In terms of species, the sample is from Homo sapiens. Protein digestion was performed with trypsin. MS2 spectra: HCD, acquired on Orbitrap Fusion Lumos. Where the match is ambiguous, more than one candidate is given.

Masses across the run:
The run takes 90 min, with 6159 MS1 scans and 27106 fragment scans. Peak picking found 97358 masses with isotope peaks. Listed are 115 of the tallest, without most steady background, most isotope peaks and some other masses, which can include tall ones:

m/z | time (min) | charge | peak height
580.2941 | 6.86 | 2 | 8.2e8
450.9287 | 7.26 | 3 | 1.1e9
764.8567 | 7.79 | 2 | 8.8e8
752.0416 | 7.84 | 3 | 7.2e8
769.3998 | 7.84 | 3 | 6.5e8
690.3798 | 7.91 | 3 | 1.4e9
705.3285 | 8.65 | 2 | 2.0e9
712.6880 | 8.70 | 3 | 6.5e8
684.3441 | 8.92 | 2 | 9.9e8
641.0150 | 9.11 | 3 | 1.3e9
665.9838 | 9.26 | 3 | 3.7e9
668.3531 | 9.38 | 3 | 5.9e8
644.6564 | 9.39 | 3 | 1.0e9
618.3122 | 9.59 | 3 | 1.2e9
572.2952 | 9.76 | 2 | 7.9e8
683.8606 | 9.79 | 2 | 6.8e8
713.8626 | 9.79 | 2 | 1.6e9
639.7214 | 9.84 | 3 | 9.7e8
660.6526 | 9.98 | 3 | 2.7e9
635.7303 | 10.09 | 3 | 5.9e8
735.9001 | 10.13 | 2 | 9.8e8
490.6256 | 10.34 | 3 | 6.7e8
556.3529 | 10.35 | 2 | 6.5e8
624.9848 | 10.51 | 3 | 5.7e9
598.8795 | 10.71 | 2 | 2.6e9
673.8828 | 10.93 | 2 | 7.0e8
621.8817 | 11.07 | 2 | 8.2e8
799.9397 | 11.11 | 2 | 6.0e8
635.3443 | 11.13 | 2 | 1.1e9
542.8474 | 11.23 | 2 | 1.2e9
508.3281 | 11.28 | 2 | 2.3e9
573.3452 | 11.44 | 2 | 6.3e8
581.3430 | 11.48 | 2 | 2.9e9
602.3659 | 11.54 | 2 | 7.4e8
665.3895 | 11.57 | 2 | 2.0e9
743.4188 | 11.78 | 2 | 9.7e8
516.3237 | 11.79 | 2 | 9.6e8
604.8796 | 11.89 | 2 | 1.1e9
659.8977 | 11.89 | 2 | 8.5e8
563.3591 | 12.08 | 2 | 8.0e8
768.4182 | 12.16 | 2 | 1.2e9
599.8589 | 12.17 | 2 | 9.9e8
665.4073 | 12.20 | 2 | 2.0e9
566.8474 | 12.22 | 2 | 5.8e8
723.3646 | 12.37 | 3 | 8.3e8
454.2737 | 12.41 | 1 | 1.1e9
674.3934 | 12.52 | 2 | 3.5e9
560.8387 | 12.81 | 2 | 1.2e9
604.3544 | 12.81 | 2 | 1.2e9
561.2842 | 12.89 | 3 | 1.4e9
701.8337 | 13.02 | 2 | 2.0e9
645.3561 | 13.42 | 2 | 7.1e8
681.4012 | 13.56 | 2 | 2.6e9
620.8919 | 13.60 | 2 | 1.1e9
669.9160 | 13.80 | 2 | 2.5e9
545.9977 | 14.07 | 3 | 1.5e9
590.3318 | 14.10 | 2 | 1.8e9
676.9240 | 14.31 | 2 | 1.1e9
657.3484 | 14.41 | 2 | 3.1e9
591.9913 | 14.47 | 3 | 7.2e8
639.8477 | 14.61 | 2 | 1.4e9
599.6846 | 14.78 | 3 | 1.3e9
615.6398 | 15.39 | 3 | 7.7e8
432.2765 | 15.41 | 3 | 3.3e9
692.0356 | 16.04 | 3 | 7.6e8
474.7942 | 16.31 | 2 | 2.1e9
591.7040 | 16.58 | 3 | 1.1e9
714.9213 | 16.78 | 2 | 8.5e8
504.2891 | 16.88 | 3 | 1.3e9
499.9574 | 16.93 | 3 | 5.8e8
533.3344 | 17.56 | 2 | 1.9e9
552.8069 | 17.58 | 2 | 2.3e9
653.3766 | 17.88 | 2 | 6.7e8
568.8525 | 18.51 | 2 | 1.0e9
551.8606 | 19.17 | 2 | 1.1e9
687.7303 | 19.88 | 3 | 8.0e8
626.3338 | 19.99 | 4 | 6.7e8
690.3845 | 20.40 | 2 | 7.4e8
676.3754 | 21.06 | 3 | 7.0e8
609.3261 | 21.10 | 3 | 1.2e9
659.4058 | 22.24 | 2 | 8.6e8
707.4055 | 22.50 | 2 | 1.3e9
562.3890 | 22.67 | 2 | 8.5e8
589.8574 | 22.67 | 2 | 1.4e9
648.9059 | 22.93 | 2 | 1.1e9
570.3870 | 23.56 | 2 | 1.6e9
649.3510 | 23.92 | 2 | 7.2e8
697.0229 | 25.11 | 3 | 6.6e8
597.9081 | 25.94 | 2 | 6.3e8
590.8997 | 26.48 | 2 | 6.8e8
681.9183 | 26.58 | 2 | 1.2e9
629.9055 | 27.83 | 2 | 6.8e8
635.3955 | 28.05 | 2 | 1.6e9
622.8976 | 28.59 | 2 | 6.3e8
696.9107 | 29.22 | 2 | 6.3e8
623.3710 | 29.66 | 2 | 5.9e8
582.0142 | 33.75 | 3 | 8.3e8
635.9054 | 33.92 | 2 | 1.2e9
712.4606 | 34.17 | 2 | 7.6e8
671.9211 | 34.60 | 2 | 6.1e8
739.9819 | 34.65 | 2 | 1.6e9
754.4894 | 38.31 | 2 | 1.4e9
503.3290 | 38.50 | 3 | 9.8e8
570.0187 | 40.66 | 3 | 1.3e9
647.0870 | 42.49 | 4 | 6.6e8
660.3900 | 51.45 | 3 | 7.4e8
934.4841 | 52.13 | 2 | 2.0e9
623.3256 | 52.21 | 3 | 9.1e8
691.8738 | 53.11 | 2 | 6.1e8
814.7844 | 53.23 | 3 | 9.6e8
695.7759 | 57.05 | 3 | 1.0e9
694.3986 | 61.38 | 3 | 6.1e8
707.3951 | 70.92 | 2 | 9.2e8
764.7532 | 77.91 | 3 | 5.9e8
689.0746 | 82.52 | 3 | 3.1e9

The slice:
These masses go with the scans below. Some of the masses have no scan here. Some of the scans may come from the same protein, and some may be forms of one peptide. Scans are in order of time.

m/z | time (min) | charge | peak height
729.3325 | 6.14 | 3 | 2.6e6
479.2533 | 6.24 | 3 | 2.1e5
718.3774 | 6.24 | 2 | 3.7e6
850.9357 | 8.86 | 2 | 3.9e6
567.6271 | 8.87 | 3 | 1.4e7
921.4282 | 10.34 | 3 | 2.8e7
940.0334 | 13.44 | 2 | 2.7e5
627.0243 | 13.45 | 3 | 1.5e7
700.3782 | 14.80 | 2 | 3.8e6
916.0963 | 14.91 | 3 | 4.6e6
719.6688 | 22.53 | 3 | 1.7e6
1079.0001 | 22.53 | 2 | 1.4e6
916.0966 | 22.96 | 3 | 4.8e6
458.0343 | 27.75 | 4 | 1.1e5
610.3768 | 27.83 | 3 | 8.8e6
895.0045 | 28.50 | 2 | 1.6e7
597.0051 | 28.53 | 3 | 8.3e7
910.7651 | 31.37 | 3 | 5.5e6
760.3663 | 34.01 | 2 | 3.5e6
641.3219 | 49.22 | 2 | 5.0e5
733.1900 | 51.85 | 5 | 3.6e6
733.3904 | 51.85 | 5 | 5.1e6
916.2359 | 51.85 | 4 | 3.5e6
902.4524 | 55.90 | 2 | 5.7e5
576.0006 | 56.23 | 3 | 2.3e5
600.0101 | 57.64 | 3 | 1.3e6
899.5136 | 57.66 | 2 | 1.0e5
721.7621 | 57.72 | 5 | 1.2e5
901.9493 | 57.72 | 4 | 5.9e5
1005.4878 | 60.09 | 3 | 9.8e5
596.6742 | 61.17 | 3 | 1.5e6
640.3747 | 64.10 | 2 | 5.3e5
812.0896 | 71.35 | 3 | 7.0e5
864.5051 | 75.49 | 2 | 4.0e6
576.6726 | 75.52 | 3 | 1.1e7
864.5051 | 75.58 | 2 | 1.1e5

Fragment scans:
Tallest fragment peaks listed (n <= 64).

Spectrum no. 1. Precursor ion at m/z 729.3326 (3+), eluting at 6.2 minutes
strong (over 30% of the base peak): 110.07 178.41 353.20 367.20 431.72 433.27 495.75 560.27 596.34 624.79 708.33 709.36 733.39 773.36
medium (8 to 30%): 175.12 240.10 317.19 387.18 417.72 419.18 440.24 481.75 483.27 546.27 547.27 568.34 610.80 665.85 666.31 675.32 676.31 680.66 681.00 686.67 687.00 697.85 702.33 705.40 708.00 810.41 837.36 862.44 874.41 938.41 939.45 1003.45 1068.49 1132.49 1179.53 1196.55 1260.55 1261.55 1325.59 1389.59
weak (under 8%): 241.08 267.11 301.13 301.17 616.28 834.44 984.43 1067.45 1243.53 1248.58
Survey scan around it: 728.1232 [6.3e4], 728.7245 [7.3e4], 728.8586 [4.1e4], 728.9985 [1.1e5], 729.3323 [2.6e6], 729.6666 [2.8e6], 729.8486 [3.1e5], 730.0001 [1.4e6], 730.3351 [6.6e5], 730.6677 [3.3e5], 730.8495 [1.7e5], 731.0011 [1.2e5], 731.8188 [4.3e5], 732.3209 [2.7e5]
Ranked matches:
1) [+304.2071]-QYHEQEETPEM[+15.9949]M[+15.9949]AAR (99%)
From: Epidermal growth factor receptor kinase substrate 8 (EPS8, Q12929)
What each peak is:
b2+ 596.34
b4++ 431.72
y7-CH4SO+ 773.36
b5++ 495.75
b3++ 367.20
b6++ 560.27
Imm-H 110.07
b1+ 433.27
b7++ 624.79
b3+ 733.39
y8-CH4SO+ 874.41
y7+ 837.36
y9-CH4SO+ 1003.45
b8-H2O++ 666.31
b4+ 862.44
b8++ 675.32
y10-CH4SO+ 1132.49
a2+ 568.34
y1+ 175.12
y11-CH4SO+ isotope 1261.55
a3+ 705.40
y11-CH4SO+ 1260.55
precursor-CH4SO+++ 708.00
y7-CH4SO++ 387.18
y5-CH4SO+ 547.27
y8+ 938.41
y7++ 419.18
y3+ 317.19
y6-CH4SO+ 676.31
y12-CH4SO+ 1389.59
y9+ 1067.45
a4+ 834.44
b7+ 1248.58
b7-NH3++ 616.28
internal HE 267.11
internal YH 301.13

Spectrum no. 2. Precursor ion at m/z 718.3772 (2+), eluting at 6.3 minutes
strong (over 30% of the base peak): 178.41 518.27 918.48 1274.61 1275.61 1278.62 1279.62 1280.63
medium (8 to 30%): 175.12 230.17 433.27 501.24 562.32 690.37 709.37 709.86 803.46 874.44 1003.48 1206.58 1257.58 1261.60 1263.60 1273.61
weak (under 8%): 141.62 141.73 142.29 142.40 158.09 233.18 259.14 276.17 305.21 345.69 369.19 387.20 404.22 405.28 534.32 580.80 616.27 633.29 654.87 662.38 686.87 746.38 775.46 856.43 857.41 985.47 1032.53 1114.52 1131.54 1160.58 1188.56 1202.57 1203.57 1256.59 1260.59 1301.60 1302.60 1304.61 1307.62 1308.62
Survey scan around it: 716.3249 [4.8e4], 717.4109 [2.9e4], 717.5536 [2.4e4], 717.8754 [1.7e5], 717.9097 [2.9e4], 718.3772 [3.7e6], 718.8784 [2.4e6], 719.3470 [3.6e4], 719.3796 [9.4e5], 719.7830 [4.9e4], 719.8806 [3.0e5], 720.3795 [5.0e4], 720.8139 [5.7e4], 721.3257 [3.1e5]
Ranked matches:
1) [+304.2071]-QEQIDNQTR (99%)
From: Spectrin alpha chain, non-erythrocytic 1 (SPTAN1, Q13813)
What each peak is:
y4+ 518.27
b5+ 918.48
b3+ 690.37
b1+ 433.27
y8+ 1003.48
y1+ 175.12
y7+ 874.44
precursor-NH3++ 709.86
b2+ 562.32
y4-NH3+ 501.24
b4+ 803.46
precursor-H2O++ 709.37
y5+ 633.29
b6+ 1032.53
y6+ 746.38
intact tag 305.21
y3+ 404.22
y2+ 276.17
b7+ 1160.58
y5-NH3+ 616.27
y2-NH3+ 259.14
a1+ 405.28
y1-NH3+ 158.09
a3+ 662.38
a2+ 534.32
y7-NH3+ 857.41
y8-H2O+ 985.47
a4+ 775.46
y3-NH3+ 387.20
y7-H2O+ 856.43

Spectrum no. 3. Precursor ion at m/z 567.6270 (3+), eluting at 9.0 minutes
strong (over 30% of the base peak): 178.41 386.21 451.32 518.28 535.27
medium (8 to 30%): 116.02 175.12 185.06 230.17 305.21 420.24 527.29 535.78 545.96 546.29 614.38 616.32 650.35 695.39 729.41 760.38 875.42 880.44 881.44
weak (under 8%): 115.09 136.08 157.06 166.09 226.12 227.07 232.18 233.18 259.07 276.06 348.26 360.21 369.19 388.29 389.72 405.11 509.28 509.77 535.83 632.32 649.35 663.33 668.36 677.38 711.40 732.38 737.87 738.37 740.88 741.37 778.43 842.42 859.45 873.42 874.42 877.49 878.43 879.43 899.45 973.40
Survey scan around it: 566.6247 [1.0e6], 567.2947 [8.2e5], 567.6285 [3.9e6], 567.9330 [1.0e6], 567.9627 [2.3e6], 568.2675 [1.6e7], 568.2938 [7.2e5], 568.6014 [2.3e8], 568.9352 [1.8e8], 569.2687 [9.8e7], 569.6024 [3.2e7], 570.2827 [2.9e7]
Ranked matches:
1) [+304.2071]-DDPQVM[+15.9949]EDK[+304.2071] (99%)
From: Proline-rich protein 3 (PRR3, P79522)
What each peak is:
y1+ 451.32
b2+ 535.27
b4+ 760.38
b1+ 420.24
y3+ 695.39
precursor-CH4SO+++ 546.29
intact tag 305.21
y4-CH4SO+ 778.43
y4+ 842.42
a4+ 732.38
b3+ 632.32
y5-CH4SO+ 877.49
b5+ 859.45
y3-H2O+ 677.38

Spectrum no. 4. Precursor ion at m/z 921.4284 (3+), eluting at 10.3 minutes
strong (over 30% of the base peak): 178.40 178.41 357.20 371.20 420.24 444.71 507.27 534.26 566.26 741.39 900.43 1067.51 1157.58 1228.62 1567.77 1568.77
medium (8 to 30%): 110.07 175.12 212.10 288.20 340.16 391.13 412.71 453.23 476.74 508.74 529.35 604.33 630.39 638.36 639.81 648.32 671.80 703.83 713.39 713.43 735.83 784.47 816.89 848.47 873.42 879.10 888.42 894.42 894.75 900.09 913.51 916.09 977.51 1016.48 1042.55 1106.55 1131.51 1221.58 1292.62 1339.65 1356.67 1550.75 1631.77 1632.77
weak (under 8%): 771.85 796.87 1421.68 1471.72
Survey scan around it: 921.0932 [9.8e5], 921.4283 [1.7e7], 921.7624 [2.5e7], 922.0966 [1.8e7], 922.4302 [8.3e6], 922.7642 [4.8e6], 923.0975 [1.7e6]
Ranked matches:
1) [+304.2071]-DSPHM[+15.9949]QDPNQADEEAM[+15.9949]TQIIR (99%)
From: Nuclear transcription factor Y subunit alpha (NFYA, P23511)
What each peak is:
b7++ 566.26
b4++ 371.20
y14-CH4SO+ isotope 1568.77
b4+ 741.39
y14-CH4SO+ 1567.77
b2+ 507.27
y11-CH4SO+ 1228.62
b5++ 444.71
b1+ 420.24
b7-CH4SO+ 1067.51
y10-CH4SO+ 1157.58
y9-CH4SO+ 1042.55
y10+ 1221.58
y14+ isotope 1632.77
b7+ 1131.51
y11+ 1292.62
y1+ 175.12
y14+ 1631.77
y7-CH4SO+ 784.47
a4+ 713.39
b6++ 508.74
y9+ 1106.55
b10++ 735.83
y8-CH4SO+ 913.51
internal PNQ 340.16
y12-CH4SO+ 1356.67
y7+ 848.47
b9++ 671.80
y5+ 630.39
Imm-H 110.07
y4+ 529.35
y8+ 977.51
b3+ 604.33
internal PN 212.10
internal M[+15.9949]QD 391.13
precursor-CH4SO+++ 900.09
y6-CH4SO+ 713.43
y2+ 288.20
b5+ 888.42
b6+ 1016.48

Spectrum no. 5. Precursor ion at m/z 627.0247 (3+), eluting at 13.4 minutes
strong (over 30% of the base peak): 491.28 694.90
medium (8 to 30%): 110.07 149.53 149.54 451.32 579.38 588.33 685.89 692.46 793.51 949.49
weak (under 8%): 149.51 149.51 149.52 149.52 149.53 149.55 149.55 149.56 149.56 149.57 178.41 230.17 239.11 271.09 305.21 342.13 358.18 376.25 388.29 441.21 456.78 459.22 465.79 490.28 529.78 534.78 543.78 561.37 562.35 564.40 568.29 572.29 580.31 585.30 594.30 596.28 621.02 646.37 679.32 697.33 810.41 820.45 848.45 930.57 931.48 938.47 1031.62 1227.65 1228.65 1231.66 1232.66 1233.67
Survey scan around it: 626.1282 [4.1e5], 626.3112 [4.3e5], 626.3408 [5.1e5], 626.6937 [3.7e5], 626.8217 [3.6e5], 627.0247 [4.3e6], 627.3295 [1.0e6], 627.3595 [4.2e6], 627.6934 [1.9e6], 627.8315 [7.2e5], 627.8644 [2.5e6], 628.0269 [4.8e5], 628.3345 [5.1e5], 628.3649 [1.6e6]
Ranked matches:
1) [+304.2071]-ADPPYTHTIQK[+304.2071] (99%)
From: Epidermal growth factor receptor kinase substrate 8 (EPS8, Q12929)
What each peak is:
b2+ 491.28
y9++ 694.90
y2+ 579.38
y3+ 692.46
y1+ 451.32
y4+ 793.51
Imm-H 110.07
b3+ 588.33
y9-H2O++ 685.89
b6+ 949.49
b8-H2O++ 585.30
b5+ 848.45
y2-NH3+ 562.35
internal TH 239.11
y5-H2O++ 456.78
y5+ 930.57
b6-H2O+ 931.48
b8++ 594.30
b1+ 376.25
y5++ 465.79
internal PPYT 459.22
precursor-H2O+++ 621.02
internal PPYTH 596.28
y8++ 646.37
b7++ 543.78
intact tag 305.21
internal PPYTHT 697.33
y6+ 1031.62
b7-H2O++ 534.78
y2-H2O+ 561.37
a5+ 820.45
internal PPY 358.18

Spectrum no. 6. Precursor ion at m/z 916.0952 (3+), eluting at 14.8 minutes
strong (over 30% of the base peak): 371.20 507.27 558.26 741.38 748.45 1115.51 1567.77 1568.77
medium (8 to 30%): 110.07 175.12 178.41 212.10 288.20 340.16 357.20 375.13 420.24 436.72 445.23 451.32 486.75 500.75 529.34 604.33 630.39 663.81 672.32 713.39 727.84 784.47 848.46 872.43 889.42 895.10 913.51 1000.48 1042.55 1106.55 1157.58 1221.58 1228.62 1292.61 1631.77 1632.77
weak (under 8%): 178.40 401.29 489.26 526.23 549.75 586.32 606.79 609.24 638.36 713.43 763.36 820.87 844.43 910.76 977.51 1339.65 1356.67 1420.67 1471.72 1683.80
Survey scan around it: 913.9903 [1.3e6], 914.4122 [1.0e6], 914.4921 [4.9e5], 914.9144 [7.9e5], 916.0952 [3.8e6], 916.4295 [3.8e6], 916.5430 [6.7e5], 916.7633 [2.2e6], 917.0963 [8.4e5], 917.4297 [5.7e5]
Compared with scan 4, the neutral mass is about 16.00 Da lighter. Shared peaks include that scan's y4+, y5+, y7+, y8+, y9+, y10+, y11+ and y14+. Shifted by that mass, divided by the ion's charge: that scan's b5+ to 872.43, b5++ to 436.72, b6+ to 1000.48, b6++ to 500.75, b7+ to 1115.51.
Ranked matches:
1) [+304.2071]-DSPHMQDPNQADEEAM[+15.9949]TQIIR (99%)
From: Nuclear transcription factor Y subunit alpha (NFYA, P23511)
What each peak is:
b4++ 371.20
b7++ 558.26
b2+ 507.27
b4+ 741.38
b7+ 1115.51
y14-CH4SO+ isotope 1568.77
y14-CH4SO+ 1567.77
y11-CH4SO+ 1228.62
y10-CH4SO+ 1157.58
b1+ 420.24
b6++ 500.75
b5++ 436.72
y9-CH4SO+ 1042.55
y14+ isotope 1632.77
y11+ 1292.61
y10+ 1221.58
y7-CH4SO+ 784.47
b9++ 663.81
b5+ 872.43
Imm-H 110.07
y14+ 1631.77
y1+ 175.12
y7+ 848.46
b6+ 1000.48
a4+ 713.39
y9+ 1106.55
b3+ 604.33
b10++ 727.84
y8-CH4SO+ 913.51
internal PNQ 340.16
internal PN 212.10
y4+ 529.34
y5+ 630.39
internal MQD 375.13
y2+ 288.20
b7-NH3++ 549.75
internal PNQAD 526.23
y12-CH4SO+ 1356.67
b12++ 820.87
y8++ 489.26
y3+ 401.29
y8+ 977.51
b3-H2O+ 586.32
a5+ 844.43
internal PHMQD 609.24
y6-CH4SO+ 713.43
b11++ 763.36
b8++ 606.79
y12+ 1420.67

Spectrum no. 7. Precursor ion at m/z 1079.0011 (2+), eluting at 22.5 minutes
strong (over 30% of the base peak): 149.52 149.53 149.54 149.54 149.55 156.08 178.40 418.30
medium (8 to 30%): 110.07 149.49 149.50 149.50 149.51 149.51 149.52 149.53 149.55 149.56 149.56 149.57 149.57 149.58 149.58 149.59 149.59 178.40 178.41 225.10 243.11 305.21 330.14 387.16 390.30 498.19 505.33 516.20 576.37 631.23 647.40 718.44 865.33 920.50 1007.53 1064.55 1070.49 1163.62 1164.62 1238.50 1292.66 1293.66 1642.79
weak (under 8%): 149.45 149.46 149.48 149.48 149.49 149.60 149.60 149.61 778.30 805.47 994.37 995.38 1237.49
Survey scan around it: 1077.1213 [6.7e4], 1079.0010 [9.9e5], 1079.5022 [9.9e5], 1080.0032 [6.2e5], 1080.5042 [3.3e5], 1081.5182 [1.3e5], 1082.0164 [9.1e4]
Ranked matches:
1) [+304.2071]-ISAAASDSGVESFDEGSSH (99%)
From: Epidermal growth factor receptor kinase substrate 8 (EPS8, Q12929)
What each peak is:
y1+ 156.08
b1+ 418.30
y2+ 243.11
y4+ 387.16
b4+ 647.40
Imm-H 110.07
b7+ 920.50
y5+ 516.20
b5+ 718.44
b3+ 576.37
y8+ 865.33
y2-H2O+ 225.10
y6+ 631.23
b10+ isotope 1164.62
b9+ 1064.55
a1+ 390.30
y5-H2O+ 498.19
precursor-NH3++ 1070.49
b2+ 505.33
b11+ isotope 1293.66
b10+ 1163.62
y3+ 330.14
b11+ 1292.66
intact tag 305.21
b8+ 1007.53
y9+ isotope 995.38
b6+ 805.47
y9+ 994.37
y7+ 778.30
y12+ 1237.49

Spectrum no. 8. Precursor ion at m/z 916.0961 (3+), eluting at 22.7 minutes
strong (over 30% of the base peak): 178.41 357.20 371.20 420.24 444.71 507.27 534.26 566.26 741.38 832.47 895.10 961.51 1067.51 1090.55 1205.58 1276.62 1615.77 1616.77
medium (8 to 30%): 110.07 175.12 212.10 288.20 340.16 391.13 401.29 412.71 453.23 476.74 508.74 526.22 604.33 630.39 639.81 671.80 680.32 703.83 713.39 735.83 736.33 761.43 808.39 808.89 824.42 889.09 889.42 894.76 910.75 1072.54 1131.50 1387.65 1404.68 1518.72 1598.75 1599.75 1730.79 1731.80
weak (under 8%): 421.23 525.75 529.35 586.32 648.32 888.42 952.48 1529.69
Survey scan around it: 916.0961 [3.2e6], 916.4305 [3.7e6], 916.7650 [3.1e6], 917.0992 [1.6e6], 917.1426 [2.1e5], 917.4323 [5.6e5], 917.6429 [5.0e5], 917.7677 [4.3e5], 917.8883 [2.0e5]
The same precursor as scan 6, but 8 min later. A modification may sit on another residue here, which would move the fragments between the two sites. Recurring here: that scan's b3+, b4+, b4++, y1+, y2+, y3+, y4+ and y5+.
Ranked matches:
1) [+304.2071]-DSPHM[+15.9949]QDPNQADEEAMTQIIR (99%)
From: Nuclear transcription factor Y subunit alpha (NFYA, P23511)
What each peak is:
y14+ isotope 1616.77
b7++ 566.26
b4++ 371.20
y14+ 1615.77
y10+ 1205.58
y11+ 1276.62
b4+ 741.38
y9+ 1090.55
b2+ 507.27
y7+ 832.47
b7-CH4SO+ 1067.51
b5++ 444.71
b1+ 420.24
y8+ 961.51
b7+ 1131.50
a4+ 713.39
y1+ 175.12
y5+ 630.39
y6+ 761.43
y12+ 1404.68
b6++ 508.74
y12-NH3+ 1387.65
internal PNQ 340.16
y14-NH3+ isotope 1599.75
b9++ 671.80
y13+ 1518.72
internal PN 212.10
Imm-H 110.07
y14-NH3+ 1598.75
y14++ isotope 808.89
b10++ isotope 736.33
b3+ 604.33
y15+ isotope 1731.80
b10++ 735.83
y9-H2O+ 1072.54
y2+ 288.20
internal M[+15.9949]QD 391.13
b5-CH4SO+ 824.42
precursor-CH4SO+++ 894.76
y3+ 401.29
y15+ 1730.79
internal PNQAD 526.22
y14++ 808.39
b3-H2O+ 586.32
b6-CH4SO+ 952.48
b5+ 888.42
y4+ 529.35

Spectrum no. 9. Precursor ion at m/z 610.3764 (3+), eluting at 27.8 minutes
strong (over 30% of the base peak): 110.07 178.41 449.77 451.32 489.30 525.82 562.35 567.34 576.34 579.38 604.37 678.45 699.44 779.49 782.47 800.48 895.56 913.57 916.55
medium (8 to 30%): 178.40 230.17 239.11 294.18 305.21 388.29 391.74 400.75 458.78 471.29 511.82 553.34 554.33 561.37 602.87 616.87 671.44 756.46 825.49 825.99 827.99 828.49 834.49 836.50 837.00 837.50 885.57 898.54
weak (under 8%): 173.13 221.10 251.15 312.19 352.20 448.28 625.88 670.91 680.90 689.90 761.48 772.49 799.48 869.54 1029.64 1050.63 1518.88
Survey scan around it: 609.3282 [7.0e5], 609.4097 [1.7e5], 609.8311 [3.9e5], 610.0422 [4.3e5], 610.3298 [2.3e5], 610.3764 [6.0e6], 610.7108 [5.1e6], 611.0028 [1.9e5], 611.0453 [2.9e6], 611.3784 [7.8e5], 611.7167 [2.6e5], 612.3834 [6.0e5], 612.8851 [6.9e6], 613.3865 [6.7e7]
Ranked matches:
1) [+304.2071]-PSPLTLHTVQK[+304.2071] (99%)
From: Tripeptidyl-peptidase 1 (TPP1, O14773)
What each peak is:
b6+ 913.57
y4+ 779.49
Imm-H 110.07
b5+ 800.48
y3+ 678.45
y2+ 579.38
y1+ 451.32
b2+ 489.30
precursor-H2O+++ 604.37
b8-H2O++ 567.34
b5-H2O+ 782.47
b4+ 699.44
b8++ 576.34
b6-H2O+ 895.56
y5+ 916.55
b7++ 525.82
y5-H2O++ 449.77
y2-NH3+ 562.35
y5++ 458.78
internal HT 239.11
b2-H2O+ 471.29
b9-H2O++ 616.87
intact tag 305.21
a6+ 885.57
internal PLT-H2O 294.18
a4+ 671.44
y5-H2O+ 898.54
y2-H2O+ 561.37
b10++ 689.90
a5+ 772.49
b7+ 1050.63
internal LH 251.15
y4-H2O+ 761.48
y6+ 1029.64
internal TLH 352.20
internal HT-H2O 221.10
y9++ 670.91
b9++ 625.88
b10-H2O++ 680.90
internal PLT 312.19

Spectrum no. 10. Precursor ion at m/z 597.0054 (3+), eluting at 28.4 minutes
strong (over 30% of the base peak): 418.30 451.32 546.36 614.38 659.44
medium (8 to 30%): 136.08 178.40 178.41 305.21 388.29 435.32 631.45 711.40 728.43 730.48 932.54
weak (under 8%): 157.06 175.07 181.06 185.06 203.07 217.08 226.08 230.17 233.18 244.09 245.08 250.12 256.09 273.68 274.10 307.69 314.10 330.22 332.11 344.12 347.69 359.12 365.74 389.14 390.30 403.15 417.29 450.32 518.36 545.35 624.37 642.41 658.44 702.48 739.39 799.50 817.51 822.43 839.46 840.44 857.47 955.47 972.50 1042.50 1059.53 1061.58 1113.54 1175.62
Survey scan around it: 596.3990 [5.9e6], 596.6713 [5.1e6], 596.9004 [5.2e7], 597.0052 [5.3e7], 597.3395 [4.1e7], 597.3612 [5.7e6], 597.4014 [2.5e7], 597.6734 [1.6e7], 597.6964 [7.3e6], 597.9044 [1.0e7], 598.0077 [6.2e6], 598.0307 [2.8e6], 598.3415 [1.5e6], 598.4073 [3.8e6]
Ranked matches:
1) [+304.2071]-LQIASDENYK[+304.2071] (99%)
From: Spectrin alpha chain, non-erythrocytic 1 (SPTAN1, Q13813)
What each peak is:
b2+ 546.36
y1+ 451.32
b3+ 659.44
b1+ 418.30
y2+ 614.38
b4+ 730.48
Imm-Y 136.08
y3+ 728.43
b6+ 932.54
intact tag 305.21
y3-NH3+ 711.40
a3+ 631.45
internal DE 245.08
y4-NH3+ 840.44
b5+ 817.51
b7+ 1061.58
y6-NH3+ 1042.50
b8+ 1175.62
internal SD 203.07
y6+ 1059.53
a1+ 390.30
a2+ 518.36
internal EN-H2O 226.08
y4+ 857.47
internal DE-CO 217.08
internal ASD-H2O 256.09
y5-NH3+ 955.47
internal SDE 332.11
y4-H2O+ 839.46
internal SD-CO 175.07
y5+ 972.50
b3-NH3+ 642.41
internal SD-H2O 185.06
b5-H2O+ 799.50
internal EN 244.09
a4+ 702.48
y2++ 307.69
y7-NH3+ 1113.54
internal SDE-H2O 314.10
internal ASDE 403.15
internal DEN 359.12
internal ASD 274.10

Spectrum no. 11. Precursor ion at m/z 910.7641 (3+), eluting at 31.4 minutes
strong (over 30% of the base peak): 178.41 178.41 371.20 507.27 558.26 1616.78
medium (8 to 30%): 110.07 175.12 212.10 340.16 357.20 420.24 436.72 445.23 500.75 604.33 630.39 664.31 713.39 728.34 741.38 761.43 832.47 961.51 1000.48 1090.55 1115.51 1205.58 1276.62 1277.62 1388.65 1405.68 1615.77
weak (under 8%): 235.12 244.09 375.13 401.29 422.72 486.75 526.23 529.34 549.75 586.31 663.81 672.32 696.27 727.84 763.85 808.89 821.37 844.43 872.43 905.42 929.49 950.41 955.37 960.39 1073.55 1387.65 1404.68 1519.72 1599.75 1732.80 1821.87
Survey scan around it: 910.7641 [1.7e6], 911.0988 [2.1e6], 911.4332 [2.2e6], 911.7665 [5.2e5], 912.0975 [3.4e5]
Against scan 6, the neutral mass is about 15.99 Da lighter. Recurring here: that scan's b7+, b7++, b9++, b10++, y1+, y3+, y4+ and y5+. Moved by the same mass: scan 6's y7+ to 832.47, y8+ to 961.51, y9+ to 1090.55, y10+ to 1205.58, y11+ to 1276.62.
Ranked matches:
1) [+304.2071]-DSPHMQDPNQADEEAMTQIIR (99%)
From: Nuclear transcription factor Y subunit alpha (NFYA, P23511)
What each peak is:
b4++ 371.20
b7++ 558.26
b2+ 507.27
y11+ isotope 1277.62
b4+ 741.38
y10+ 1205.58
y11+ 1276.62
y9+ 1090.55
b7+ 1115.51
b1+ 420.24
y7+ 832.47
y14+ 1615.77
y8+ 961.51
Imm-H 110.07
y1+ 175.12
b6++ 500.75
b10++ isotope 728.34
internal PNQ 340.16
b3+ 604.33
y6+ 761.43
b5++ 436.72
internal PN 212.10
b9++ isotope 664.31
y5+ 630.39
b6+ 1000.48
a4+ 713.39
y12+ isotope 1405.68
b10++ 727.84
b9++ 663.81
b5+ 872.43
internal PNQAD 526.23
b7-NH3++ 549.75
y3+ 401.29
internal MQD 375.13
y12+ 1404.68
y4+ 529.34
internal PH 235.12
a5+ 844.43
internal QD 244.09
y12-NH3+ 1387.65
b3-H2O+ 586.31

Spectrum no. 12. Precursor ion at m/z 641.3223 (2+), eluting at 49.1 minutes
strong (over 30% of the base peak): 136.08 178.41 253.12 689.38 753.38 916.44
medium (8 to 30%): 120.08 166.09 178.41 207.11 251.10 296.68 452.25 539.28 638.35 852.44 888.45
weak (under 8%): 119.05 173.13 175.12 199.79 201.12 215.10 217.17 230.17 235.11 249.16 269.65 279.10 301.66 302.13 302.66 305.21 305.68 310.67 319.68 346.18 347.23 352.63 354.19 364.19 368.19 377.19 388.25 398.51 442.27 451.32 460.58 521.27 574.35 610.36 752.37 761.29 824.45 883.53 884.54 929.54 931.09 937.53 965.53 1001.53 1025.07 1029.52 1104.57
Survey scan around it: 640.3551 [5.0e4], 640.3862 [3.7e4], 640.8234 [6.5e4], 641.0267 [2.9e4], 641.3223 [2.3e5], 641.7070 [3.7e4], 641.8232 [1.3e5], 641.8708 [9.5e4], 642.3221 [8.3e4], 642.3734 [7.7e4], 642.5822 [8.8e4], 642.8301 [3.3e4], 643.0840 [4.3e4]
Ranked matches:
1) [+304.2071]-M[+15.9949]SVDYISF (99%)
From: Cleavage and polyadenylation specificity factor subunit 3 (CPSF3, Q9UKF6)
What each peak is:
b4+ 753.38
Imm-Y 136.08
b5+ 916.44
b4-CH4SO+ 689.38
y2+ 253.12
b5-CH4SO+ 852.44
y1+ 166.09
Imm-F 120.08
a5+ 888.45
b1+ 452.25
b2+ 539.28
b3+ 638.35
internal DY-CO 251.10
internal IS 201.12
b6-CH4SO+ 965.53
b6+ 1029.52
b3-CH4SO+ 574.35
y2-H2O+ 235.11
intact tag 305.21
b2-H2O+ 521.27
a3+ 610.36
internal VD 215.10
internal SVD 302.13
internal IS-CO 173.13
a6+ 1001.53
internal YIS 364.19
internal YIS-H2O 346.18
internal DY 279.10

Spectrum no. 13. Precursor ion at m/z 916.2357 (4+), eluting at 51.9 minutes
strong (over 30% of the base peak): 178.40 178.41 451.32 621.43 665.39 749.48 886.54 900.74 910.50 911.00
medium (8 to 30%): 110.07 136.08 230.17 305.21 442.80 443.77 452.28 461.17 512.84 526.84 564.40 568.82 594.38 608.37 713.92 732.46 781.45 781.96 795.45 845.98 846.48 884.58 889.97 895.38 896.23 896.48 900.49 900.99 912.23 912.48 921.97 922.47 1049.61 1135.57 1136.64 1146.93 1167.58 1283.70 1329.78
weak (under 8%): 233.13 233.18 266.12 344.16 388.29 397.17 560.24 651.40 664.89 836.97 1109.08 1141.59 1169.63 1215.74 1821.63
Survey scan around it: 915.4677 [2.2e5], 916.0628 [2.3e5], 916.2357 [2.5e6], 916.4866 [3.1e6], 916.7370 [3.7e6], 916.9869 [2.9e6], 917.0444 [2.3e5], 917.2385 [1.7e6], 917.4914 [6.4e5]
Ranked matches:
1) [+304.2071]-FK[+304.2071]PAYNPYTEPSM[+15.9949]EVFSYHQGLK[+304.2071] (99%)
From: Phenylalanine--tRNA ligase alpha subunit (FARSA, Q9Y285)
What each peak is:
b6++ 665.39
y3+ 621.43
b10++ isotope 911.00
y4+ 749.48
y1+ 451.32
b10++ 910.50
y5+ 886.54
b8++ 795.45
b5++ 608.37
y5++ 443.77
y13++ isotope 922.47
y13-CH4SO++ 889.97
b9++ isotope 846.48
b2+ 884.58
b2++ 442.80
Imm-H 110.07
y13++ 921.97
b4++ 526.84
b6+ 1329.78
y8+ 1283.70
b9++ 845.98
internal EPSM[+15.9949] 461.17
y7+ 1136.64
y4-NH3+ 732.46
y2+ 564.40
b7++ 713.92
y7++ 568.82
b1+ 452.28
intact tag 305.21
y6+ 1049.61
Imm-Y 136.08
b9-H2O++ 836.97
internal HQ 266.12
internal PSM[+15.9949]EV 560.24
b5+ 1215.74

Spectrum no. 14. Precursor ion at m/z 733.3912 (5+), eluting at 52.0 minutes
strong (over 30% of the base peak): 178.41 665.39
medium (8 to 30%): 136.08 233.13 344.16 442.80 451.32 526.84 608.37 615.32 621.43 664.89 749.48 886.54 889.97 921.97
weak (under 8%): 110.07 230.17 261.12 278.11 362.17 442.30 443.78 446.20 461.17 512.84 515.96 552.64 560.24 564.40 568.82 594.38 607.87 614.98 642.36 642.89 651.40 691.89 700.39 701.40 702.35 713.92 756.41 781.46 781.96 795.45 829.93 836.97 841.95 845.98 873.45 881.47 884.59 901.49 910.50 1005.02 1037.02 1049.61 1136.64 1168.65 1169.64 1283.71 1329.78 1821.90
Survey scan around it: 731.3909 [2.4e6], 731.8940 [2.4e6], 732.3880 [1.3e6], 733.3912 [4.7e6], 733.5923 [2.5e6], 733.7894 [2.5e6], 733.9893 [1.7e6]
Ranked matches:
1) [+304.2071]-FK[+304.2071]PAYNPYTEPSM[+15.9949]EVFSYHQGLK[+304.2071] picked at isotope +1 (99%)
From: Phenylalanine--tRNA ligase alpha subunit (FARSA, Q9Y285)
What each peak is:
b6++ 665.39
b5++ 608.37
b4++ 526.84
b2++ 442.80
y3+ 621.43
y13++ 921.97
y1+ 451.32
y13-CH4SO++ 889.97
internal PYT-H2O 344.16
internal PY-CO 233.13
y5+ 886.54
y4+ 749.48
Imm-Y 136.08
y13+++ isotope 615.32
y8++ 642.36
b9-H2O++ 836.97
y13+++ 614.98
b10++ 910.50
y15++ 1037.02
internal PAYN 446.20
y8+ 1283.71
b8++ 795.45
internal EPSM[+15.9949] 461.17
b10-H2O++ 901.49
y7+ 1136.64
y5++ 443.78
y2+ 564.40
y9++ 691.89
b9++ 845.98
y10++ 756.41
y15-CH4SO++ 1005.02
Imm-H 110.07
y12++ 873.45
y7++ 568.82
internal PYT 362.17
internal PSM[+15.9949]EV 560.24
b2+ 884.59
internal YN 278.11
internal PY 261.12
b7++ 713.92
y11++ 829.93
y6+ 1049.61
b6+ 1329.78

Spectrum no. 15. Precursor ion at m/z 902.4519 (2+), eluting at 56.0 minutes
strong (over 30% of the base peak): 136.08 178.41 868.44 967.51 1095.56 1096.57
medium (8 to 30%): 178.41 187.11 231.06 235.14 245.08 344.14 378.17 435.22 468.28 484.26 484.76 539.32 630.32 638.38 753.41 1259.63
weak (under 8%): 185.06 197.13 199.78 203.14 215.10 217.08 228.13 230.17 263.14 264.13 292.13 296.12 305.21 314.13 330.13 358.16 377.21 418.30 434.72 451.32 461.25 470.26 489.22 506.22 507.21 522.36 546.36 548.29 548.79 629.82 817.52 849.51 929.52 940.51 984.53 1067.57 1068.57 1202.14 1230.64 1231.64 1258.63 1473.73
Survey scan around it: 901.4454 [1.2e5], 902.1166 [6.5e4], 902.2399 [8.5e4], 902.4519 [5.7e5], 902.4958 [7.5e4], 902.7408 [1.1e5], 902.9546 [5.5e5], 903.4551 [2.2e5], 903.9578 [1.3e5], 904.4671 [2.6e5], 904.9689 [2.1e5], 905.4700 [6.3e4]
Ranked matches:
1) [+304.2071]-YAVDDVQYVDEIA (99%)
From: Xaa-Pro dipeptidase (PEPD, P12955)
What each peak is:
b5+ 868.44
b7+ isotope 1096.57
b6+ 967.51
b7+ 1095.56
Imm-Y 136.08
b3+ 638.38
b2+ 539.32
b4+ 753.41
internal YV-CO 235.14
internal YVD 378.17
internal DE 245.08
b1+ 468.28
internal DD 231.06
internal VD-CO 187.11
internal VDE 344.14
internal VDD 330.13
internal QY-CO 264.13
internal VQ 228.13
internal VD 215.10
y2+ 203.14
internal YV 263.14
internal QY 292.13
internal DE-CO 217.08
b8+ 1258.63
intact tag 305.21
internal DVQY 506.22
a7+ 1067.57
internal YVDE 507.21
internal DEI 358.16

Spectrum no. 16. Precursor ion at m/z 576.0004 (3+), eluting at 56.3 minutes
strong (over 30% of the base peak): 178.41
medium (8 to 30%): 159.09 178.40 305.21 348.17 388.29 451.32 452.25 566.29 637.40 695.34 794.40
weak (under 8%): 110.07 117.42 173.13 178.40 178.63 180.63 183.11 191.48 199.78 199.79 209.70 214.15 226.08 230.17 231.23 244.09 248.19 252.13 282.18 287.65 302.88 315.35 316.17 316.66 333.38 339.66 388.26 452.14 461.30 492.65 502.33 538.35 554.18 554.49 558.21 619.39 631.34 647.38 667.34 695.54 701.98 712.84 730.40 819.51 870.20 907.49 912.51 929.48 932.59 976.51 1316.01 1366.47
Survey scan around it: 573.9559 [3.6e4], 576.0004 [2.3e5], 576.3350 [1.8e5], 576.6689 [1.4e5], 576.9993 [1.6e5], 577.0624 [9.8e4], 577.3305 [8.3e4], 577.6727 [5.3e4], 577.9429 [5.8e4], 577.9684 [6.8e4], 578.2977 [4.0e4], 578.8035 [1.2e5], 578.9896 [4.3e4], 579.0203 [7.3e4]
Ranked matches:
1) [+304.2071]-M[+15.9949]NEVIS[-18.0106]LWK[+304.2071] (90%)
From: Spectrin alpha chain, non-erythrocytic 1 (SPTAN1, Q13813)
What each peak is:
b3+ 695.34
y1+ 451.32
b4+ 794.40
y2+ 637.40
b2+ 566.29
Imm-W 159.09
intact tag 305.21
b1+ 452.25
y4+ 819.51
b3-CH4SO+ 631.34
b4-CH4SO+ 730.40
b6+ 976.51
y2-H2O+ 619.39
b6-CH4SO+ 912.51
b5+ 907.49
y5+ 932.59
a3+ 667.34
internal VIS[-18.0106] 282.18

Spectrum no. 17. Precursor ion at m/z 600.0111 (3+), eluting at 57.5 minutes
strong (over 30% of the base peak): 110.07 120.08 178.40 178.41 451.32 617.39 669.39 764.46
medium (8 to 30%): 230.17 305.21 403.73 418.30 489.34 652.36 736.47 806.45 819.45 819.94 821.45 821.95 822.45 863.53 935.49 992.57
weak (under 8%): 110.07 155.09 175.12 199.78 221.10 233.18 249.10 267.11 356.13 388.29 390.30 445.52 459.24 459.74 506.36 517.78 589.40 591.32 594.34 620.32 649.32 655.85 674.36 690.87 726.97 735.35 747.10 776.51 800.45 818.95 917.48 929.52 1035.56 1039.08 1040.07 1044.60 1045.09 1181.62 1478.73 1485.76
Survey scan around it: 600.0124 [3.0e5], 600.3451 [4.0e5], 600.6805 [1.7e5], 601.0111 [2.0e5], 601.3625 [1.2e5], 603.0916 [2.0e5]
Ranked matches:
1) [+304.2071]-LAQFVEHW[+31.9898]K[+304.2071] (90%)
From: Spectrin alpha chain, non-erythrocytic 1 (SPTAN1, Q13813)
What each peak is:
b3+ 617.39
Imm-H 110.07
b4+ 764.46
y1+ 451.32
Imm-F 120.08
y2+ 669.39
b1+ 418.30
b2+ 489.34
y3+ 806.45
intact tag 305.21
b6+ 992.57
y3++ 403.73
y4+ 935.49
b5+ 863.53
y2-NH3+ 652.36
a4+ 736.47
internal EH-H2O 249.10
y6+ 1181.62
y4-H2O+ 917.48
a3+ 589.40
a1+ 390.30
y5++ 517.78
internal EH 267.11
internal HW[+31.9898] 356.13
y4-H2O++ 459.24
precursor-NH3+++ 594.34
b8++ 674.36
y6++ 591.32
y8++ 690.87

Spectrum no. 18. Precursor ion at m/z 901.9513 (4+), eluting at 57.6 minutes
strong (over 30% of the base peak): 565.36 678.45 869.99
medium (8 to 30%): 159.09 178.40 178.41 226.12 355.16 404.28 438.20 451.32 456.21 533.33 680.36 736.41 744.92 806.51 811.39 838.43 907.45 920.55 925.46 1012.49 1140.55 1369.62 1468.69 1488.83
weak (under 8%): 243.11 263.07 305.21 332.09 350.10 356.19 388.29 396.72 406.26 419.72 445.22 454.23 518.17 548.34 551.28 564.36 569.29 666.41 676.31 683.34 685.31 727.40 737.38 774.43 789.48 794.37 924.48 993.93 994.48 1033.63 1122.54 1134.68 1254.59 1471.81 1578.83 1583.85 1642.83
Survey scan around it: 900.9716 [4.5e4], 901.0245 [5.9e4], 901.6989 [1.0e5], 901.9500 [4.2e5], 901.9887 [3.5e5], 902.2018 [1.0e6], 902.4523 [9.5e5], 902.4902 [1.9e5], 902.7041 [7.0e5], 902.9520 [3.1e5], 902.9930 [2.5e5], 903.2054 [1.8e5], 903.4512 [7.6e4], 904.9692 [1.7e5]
Ranked matches:
1) [+304.2071]-VEM[+15.9949]GTSSQNDVDM[+15.9949]SWIPQETLNQINK[+304.2071] (99%)
From: Translocon-associated protein subunit alpha (SSR1, P43307)
What each peak is:
y2+ 565.36
y3+ 678.45
b5+ 838.43
y1+ 451.32
internal PQE 355.16
b6+ 925.46
y10++ 744.92
y5+ 920.55
internal PQ 226.12
b1+ 404.28
y10+ 1488.83
b7+ 1012.49
internal PQET 456.21
b2+ 533.33
b8+ 1140.55
y4+ 806.51
y10-NH3++ 736.41
Imm-W 159.09
b11+ 1468.69
b3+ 680.36
b10+ 1369.62
b6-H2O+ 907.45
internal PQETLN 683.34
internal DM[+15.9949] 263.07
internal DM[+15.9949]S-H2O 332.09
internal QN 243.11
b9+ 1254.59
internal DM[+15.9949]S 350.10
internal PQETL 569.29
b4+ 737.38
y10-NH3+ 1471.81
y6+ 1033.63
y4-NH3+ 789.48
y2-NH3+ 548.34
intact tag 305.21
b7-H2O+ 994.48
y7+ 1134.68
b8-H2O+ 1122.54
b5-CH4SO+ 774.43
internal LNQ 356.19

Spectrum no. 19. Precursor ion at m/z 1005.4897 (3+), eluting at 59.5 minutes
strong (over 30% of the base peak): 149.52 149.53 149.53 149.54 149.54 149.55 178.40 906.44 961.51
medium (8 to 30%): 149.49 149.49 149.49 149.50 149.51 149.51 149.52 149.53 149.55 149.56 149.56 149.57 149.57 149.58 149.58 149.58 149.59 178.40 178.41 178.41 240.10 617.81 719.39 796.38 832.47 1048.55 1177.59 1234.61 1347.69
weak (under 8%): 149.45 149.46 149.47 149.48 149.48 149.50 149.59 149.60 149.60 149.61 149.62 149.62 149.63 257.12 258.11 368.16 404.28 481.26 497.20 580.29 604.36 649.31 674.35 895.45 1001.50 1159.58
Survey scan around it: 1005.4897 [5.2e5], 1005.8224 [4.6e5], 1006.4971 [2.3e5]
Ranked matches:
1) [+304.2071]-VAEDLESEGLM[+15.9949]AEEVQAVQQQEVY (90%)
From: Spectrin alpha chain, non-erythrocytic 1 (SPTAN1, Q13813)
What each peak is:
b6+ 961.51
b4+ 719.39
b5+ 832.47
b9+ 1234.61
b8+ 1177.59
b10+ 1347.69
b7+ 1048.55
b1+ 404.28
b3+ 604.36
b8-H2O+ 1159.58

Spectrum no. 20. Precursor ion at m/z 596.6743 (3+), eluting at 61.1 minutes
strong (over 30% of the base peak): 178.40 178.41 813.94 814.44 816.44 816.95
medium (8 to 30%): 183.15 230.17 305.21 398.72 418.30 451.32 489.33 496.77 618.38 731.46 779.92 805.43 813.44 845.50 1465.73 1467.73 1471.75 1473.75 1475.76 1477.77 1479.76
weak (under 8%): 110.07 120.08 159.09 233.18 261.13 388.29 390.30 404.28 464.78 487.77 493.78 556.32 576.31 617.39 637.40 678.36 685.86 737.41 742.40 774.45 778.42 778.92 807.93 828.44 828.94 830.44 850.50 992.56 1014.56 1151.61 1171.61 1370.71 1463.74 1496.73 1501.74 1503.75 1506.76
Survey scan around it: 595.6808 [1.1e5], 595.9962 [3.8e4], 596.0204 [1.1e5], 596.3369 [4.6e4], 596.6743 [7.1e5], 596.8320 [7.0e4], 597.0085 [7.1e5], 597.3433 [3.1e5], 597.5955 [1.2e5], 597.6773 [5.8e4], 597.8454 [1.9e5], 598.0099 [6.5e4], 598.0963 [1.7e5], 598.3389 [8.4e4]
Ranked matches:
1) [+304.2071]-LAQFVEHWK[+304.2071], carrying a sodium ion in place of a proton (+21.982 Da) at an undetermined site (40%)
From: Spectrin alpha chain, non-erythrocytic 1 (SPTAN1, Q13813), if the peptide is right
What each peak is:
y1+ 451.32
intact tag 305.21
b2+ 489.33
b1+ 418.30
a1+ 390.30
b6+ 1014.56
y3+ 774.45
y2+ 637.40
b7+ 1151.61
Imm-W 159.09
b7++ 576.31
b3+ 617.39
y8++ 685.86
y8+ 1370.71
Imm-H 110.07
y6+ 1171.61
Imm-F 120.08

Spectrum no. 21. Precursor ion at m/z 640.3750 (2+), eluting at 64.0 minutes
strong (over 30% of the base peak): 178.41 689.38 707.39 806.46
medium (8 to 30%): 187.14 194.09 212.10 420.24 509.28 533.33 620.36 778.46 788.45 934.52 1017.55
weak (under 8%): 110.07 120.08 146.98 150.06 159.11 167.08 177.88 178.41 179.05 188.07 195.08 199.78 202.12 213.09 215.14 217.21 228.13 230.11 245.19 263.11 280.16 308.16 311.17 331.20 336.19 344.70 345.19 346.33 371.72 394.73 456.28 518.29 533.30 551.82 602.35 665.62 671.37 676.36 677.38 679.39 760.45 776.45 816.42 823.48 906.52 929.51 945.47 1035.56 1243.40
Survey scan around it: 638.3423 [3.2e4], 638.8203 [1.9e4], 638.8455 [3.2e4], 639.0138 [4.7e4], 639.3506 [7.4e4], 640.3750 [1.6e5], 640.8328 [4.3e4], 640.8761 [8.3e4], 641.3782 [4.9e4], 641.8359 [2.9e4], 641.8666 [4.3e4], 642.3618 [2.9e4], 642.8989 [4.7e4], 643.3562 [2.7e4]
Ranked matches:
1) [+304.2071]-DLSSVQTLL (99%)
From: Spectrin alpha chain, non-erythrocytic 1 (SPTAN1, Q13813)
What each peak is:
b4+ 707.39
b4-H2O+ 689.38
b5+ 806.46
internal QT-H2O 212.10
b5-H2O+ 788.45
b3+ 620.36
b7-H2O+ 1017.55
internal TL-CO 187.14
b1+ 420.24
b6+ 934.52
a5+ 778.46
b2+ 533.33
b3-H2O+ 602.35
b7+ 1035.56
y2+ 245.19
a4+ 679.39
internal QT 230.11
internal VQ 228.13
internal TL 215.14
a6+ 906.52
y4-H2O+ 456.28
internal QT-CO 202.12

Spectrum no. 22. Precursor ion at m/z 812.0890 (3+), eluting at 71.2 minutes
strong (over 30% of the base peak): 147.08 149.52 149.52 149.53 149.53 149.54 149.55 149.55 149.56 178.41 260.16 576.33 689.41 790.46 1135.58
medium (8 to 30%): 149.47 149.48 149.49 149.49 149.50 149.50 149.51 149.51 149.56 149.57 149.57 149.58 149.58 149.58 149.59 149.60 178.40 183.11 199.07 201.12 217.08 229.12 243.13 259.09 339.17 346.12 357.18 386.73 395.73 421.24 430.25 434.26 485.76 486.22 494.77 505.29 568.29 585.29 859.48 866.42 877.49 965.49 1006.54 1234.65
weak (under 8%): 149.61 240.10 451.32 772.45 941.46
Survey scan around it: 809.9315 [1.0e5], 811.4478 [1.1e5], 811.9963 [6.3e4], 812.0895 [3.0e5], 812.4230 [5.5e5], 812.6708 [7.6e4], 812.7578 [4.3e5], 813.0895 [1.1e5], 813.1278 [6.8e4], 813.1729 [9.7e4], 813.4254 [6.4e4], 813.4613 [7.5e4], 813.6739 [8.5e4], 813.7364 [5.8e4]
Ranked matches:
1) [+304.2071]-EAALTSEEVGADLEQVEVLQ (99%)
From: Spectrin alpha chain, non-erythrocytic 1 (SPTAN1, Q13813)
What each peak is:
b4+ 689.41
b3+ 576.33
b5+ 790.46
b8+ 1135.58
y1+ 147.08
y2+ 260.16
b7+ 1006.54
b9+ 1234.65
b6-H2O+ 859.48
internal DLEQ 486.22
internal SEE 346.12
internal EQV 357.18
b1+ 434.26
b6+ 877.49
b2+ 505.29
y2-NH3+ 243.13
internal EQV-H2O 339.17
b5-H2O+ 772.45

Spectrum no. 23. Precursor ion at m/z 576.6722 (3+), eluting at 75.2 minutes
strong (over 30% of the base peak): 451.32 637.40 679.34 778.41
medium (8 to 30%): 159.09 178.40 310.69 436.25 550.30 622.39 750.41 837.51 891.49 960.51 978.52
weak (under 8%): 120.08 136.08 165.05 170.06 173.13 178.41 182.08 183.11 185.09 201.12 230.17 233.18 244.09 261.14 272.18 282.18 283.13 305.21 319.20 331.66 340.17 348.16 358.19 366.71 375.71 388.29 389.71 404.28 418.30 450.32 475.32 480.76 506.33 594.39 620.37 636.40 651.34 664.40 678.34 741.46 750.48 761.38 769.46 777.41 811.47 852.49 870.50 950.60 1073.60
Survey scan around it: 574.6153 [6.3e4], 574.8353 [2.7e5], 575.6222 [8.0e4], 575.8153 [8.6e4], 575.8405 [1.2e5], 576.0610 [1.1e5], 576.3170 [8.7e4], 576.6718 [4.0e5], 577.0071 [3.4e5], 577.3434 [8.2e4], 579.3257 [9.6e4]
Compared with scan 16, the neutral mass is about 2.02 Da heavier. The peaks in common include that scan's y1+ and y2+. Moved by the same mass: that scan's b6+ to 978.52.
Ranked matches:
1) [+304.2071]-MNEVISLWK[+304.2071] (99%)
From: Spectrin alpha chain, non-erythrocytic 1 (SPTAN1, Q13813)
What each peak is:
b3+ 679.34
y2+ 637.40
b4+ 778.41
y1+ 451.32
b6-H2O+ 960.51
Imm-W 159.09
b2+ 550.30
y2-NH3++ 310.69
y4+ 837.51
b1+ 436.25
b6+ 978.52
b5+ 891.49
a4+ 750.41
a3+ 651.34
internal IS-CO 173.13
y3+ 750.48
intact tag 305.21
y5+ 950.60
b7-H2O+ 1073.60
internal IS 201.12
internal IS-H2O 183.11
y2++ 319.20
b4-NH3+ 761.38
y2-NH3+ 620.37
internal NE 244.09

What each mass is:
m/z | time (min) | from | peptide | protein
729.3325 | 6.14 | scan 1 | [+304.2071]-QYHEQEETPEM[+15.9949]M[+15.9949]AAR | EPS8
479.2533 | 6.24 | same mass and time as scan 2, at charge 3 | [+304.2071]-QEQIDNQTR | SPTAN1
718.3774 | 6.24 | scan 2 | [+304.2071]-QEQIDNQTR | SPTAN1
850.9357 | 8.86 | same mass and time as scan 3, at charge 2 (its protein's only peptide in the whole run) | [+304.2071]-DDPQVM[+15.9949]EDK[+304.2071] | PRR3 (rests on one peptide)
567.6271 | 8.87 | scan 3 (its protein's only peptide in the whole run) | [+304.2071]-DDPQVM[+15.9949]EDK[+304.2071] | PRR3 (rests on one peptide)
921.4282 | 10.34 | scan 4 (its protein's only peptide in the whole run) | [+304.2071]-DSPHM[+15.9949]QDPNQADEEAM[+15.9949]TQIIR | NFYA (rests on one peptide)
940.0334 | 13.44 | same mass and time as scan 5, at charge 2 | [+304.2071]-ADPPYTHTIQK[+304.2071] | EPS8
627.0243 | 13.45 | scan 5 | [+304.2071]-ADPPYTHTIQK[+304.2071] | EPS8
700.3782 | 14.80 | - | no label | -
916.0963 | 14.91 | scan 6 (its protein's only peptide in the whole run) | [+304.2071]-DSPHMQDPNQADEEAM[+15.9949]TQIIR | NFYA (rests on one peptide)
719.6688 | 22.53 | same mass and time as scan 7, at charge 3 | [+304.2071]-ISAAASDSGVESFDEGSSH | EPS8
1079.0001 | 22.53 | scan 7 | [+304.2071]-ISAAASDSGVESFDEGSSH | EPS8
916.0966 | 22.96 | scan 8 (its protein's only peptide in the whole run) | [+304.2071]-DSPHM[+15.9949]QDPNQADEEAMTQIIR | NFYA (rests on one peptide)
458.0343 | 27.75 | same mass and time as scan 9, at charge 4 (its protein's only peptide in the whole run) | [+304.2071]-PSPLTLHTVQK[+304.2071] | TPP1 (rests on one peptide)
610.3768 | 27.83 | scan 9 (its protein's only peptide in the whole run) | [+304.2071]-PSPLTLHTVQK[+304.2071] | TPP1 (rests on one peptide)
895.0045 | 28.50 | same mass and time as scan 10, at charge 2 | [+304.2071]-LQIASDENYK[+304.2071] | SPTAN1
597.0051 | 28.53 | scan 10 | [+304.2071]-LQIASDENYK[+304.2071] | SPTAN1
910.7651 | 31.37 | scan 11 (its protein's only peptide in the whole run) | [+304.2071]-DSPHMQDPNQADEEAMTQIIR | NFYA (rests on one peptide)
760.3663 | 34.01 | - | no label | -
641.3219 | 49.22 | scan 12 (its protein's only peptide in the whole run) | [+304.2071]-M[+15.9949]SVDYISF | CPSF3 (rests on one peptide)
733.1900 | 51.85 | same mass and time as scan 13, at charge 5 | [+304.2071]-FK[+304.2071]PAYNPYTEPSM[+15.9949]EVFSYHQGLK[+304.2071] | FARSA
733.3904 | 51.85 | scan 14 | [+304.2071]-FK[+304.2071]PAYNPYTEPSM[+15.9949]EVFSYHQGLK[+304.2071] picked at isotope +1 | FARSA
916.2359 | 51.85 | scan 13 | [+304.2071]-FK[+304.2071]PAYNPYTEPSM[+15.9949]EVFSYHQGLK[+304.2071] | FARSA
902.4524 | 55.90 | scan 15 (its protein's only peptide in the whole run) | [+304.2071]-YAVDDVQYVDEIA | PEPD (rests on one peptide)
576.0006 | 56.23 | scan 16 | [+304.2071]-M[+15.9949]NEVIS[-18.0106]LWK[+304.2071] | SPTAN1
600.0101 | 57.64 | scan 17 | [+304.2071]-LAQFVEHW[+31.9898]K[+304.2071] | SPTAN1
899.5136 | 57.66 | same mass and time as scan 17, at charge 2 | [+304.2071]-LAQFVEHW[+31.9898]K[+304.2071] | SPTAN1
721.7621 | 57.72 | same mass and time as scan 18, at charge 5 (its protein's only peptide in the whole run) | [+304.2071]-VEM[+15.9949]GTSSQNDVDM[+15.9949]SWIPQETLNQINK[+304.2071] | SSR1 (rests on one peptide)
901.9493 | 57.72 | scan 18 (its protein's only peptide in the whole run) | [+304.2071]-VEM[+15.9949]GTSSQNDVDM[+15.9949]SWIPQETLNQINK[+304.2071] | SSR1 (rests on one peptide)
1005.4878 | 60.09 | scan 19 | [+304.2071]-VAEDLESEGLM[+15.9949]AEEVQAVQQQEVY | SPTAN1
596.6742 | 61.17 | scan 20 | [+304.2071]-LAQFVEHWK[+304.2071], carrying a sodium ion in place of a proton (+21.982 Da) at an undetermined site (only a guess) | SPTAN1, if the peptide is right
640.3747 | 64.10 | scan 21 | [+304.2071]-DLSSVQTLL | SPTAN1
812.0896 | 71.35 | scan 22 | [+304.2071]-EAALTSEEVGADLEQVEVLQ | SPTAN1
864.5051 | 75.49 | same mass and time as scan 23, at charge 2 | [+304.2071]-MNEVISLWK[+304.2071] | SPTAN1
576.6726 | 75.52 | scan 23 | [+304.2071]-MNEVISLWK[+304.2071] | SPTAN1
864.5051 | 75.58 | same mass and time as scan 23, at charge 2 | [+304.2071]-MNEVISLWK[+304.2071] | SPTAN1

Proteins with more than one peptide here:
- Scans 1, 5 and 7: 3 peptides of Epidermal growth factor receptor kinase substrate 8 (EPS8, Q12929). These scans cover residues 251-265, 598-608 and 804-822 of its 822 residues.
- Scans 2, 10, 16, 17, 19, 21, 22 and 23: 7 peptides of Spectrin alpha chain, non-erythrocytic 1 (SPTAN1, Q13813). These scans cover residues 64-73, 653-661, 1046-1054, 1111-1130, 1153-1176, 1845-1853 and 2007-2015 of its 2472 residues. Scan 20 may belong here too.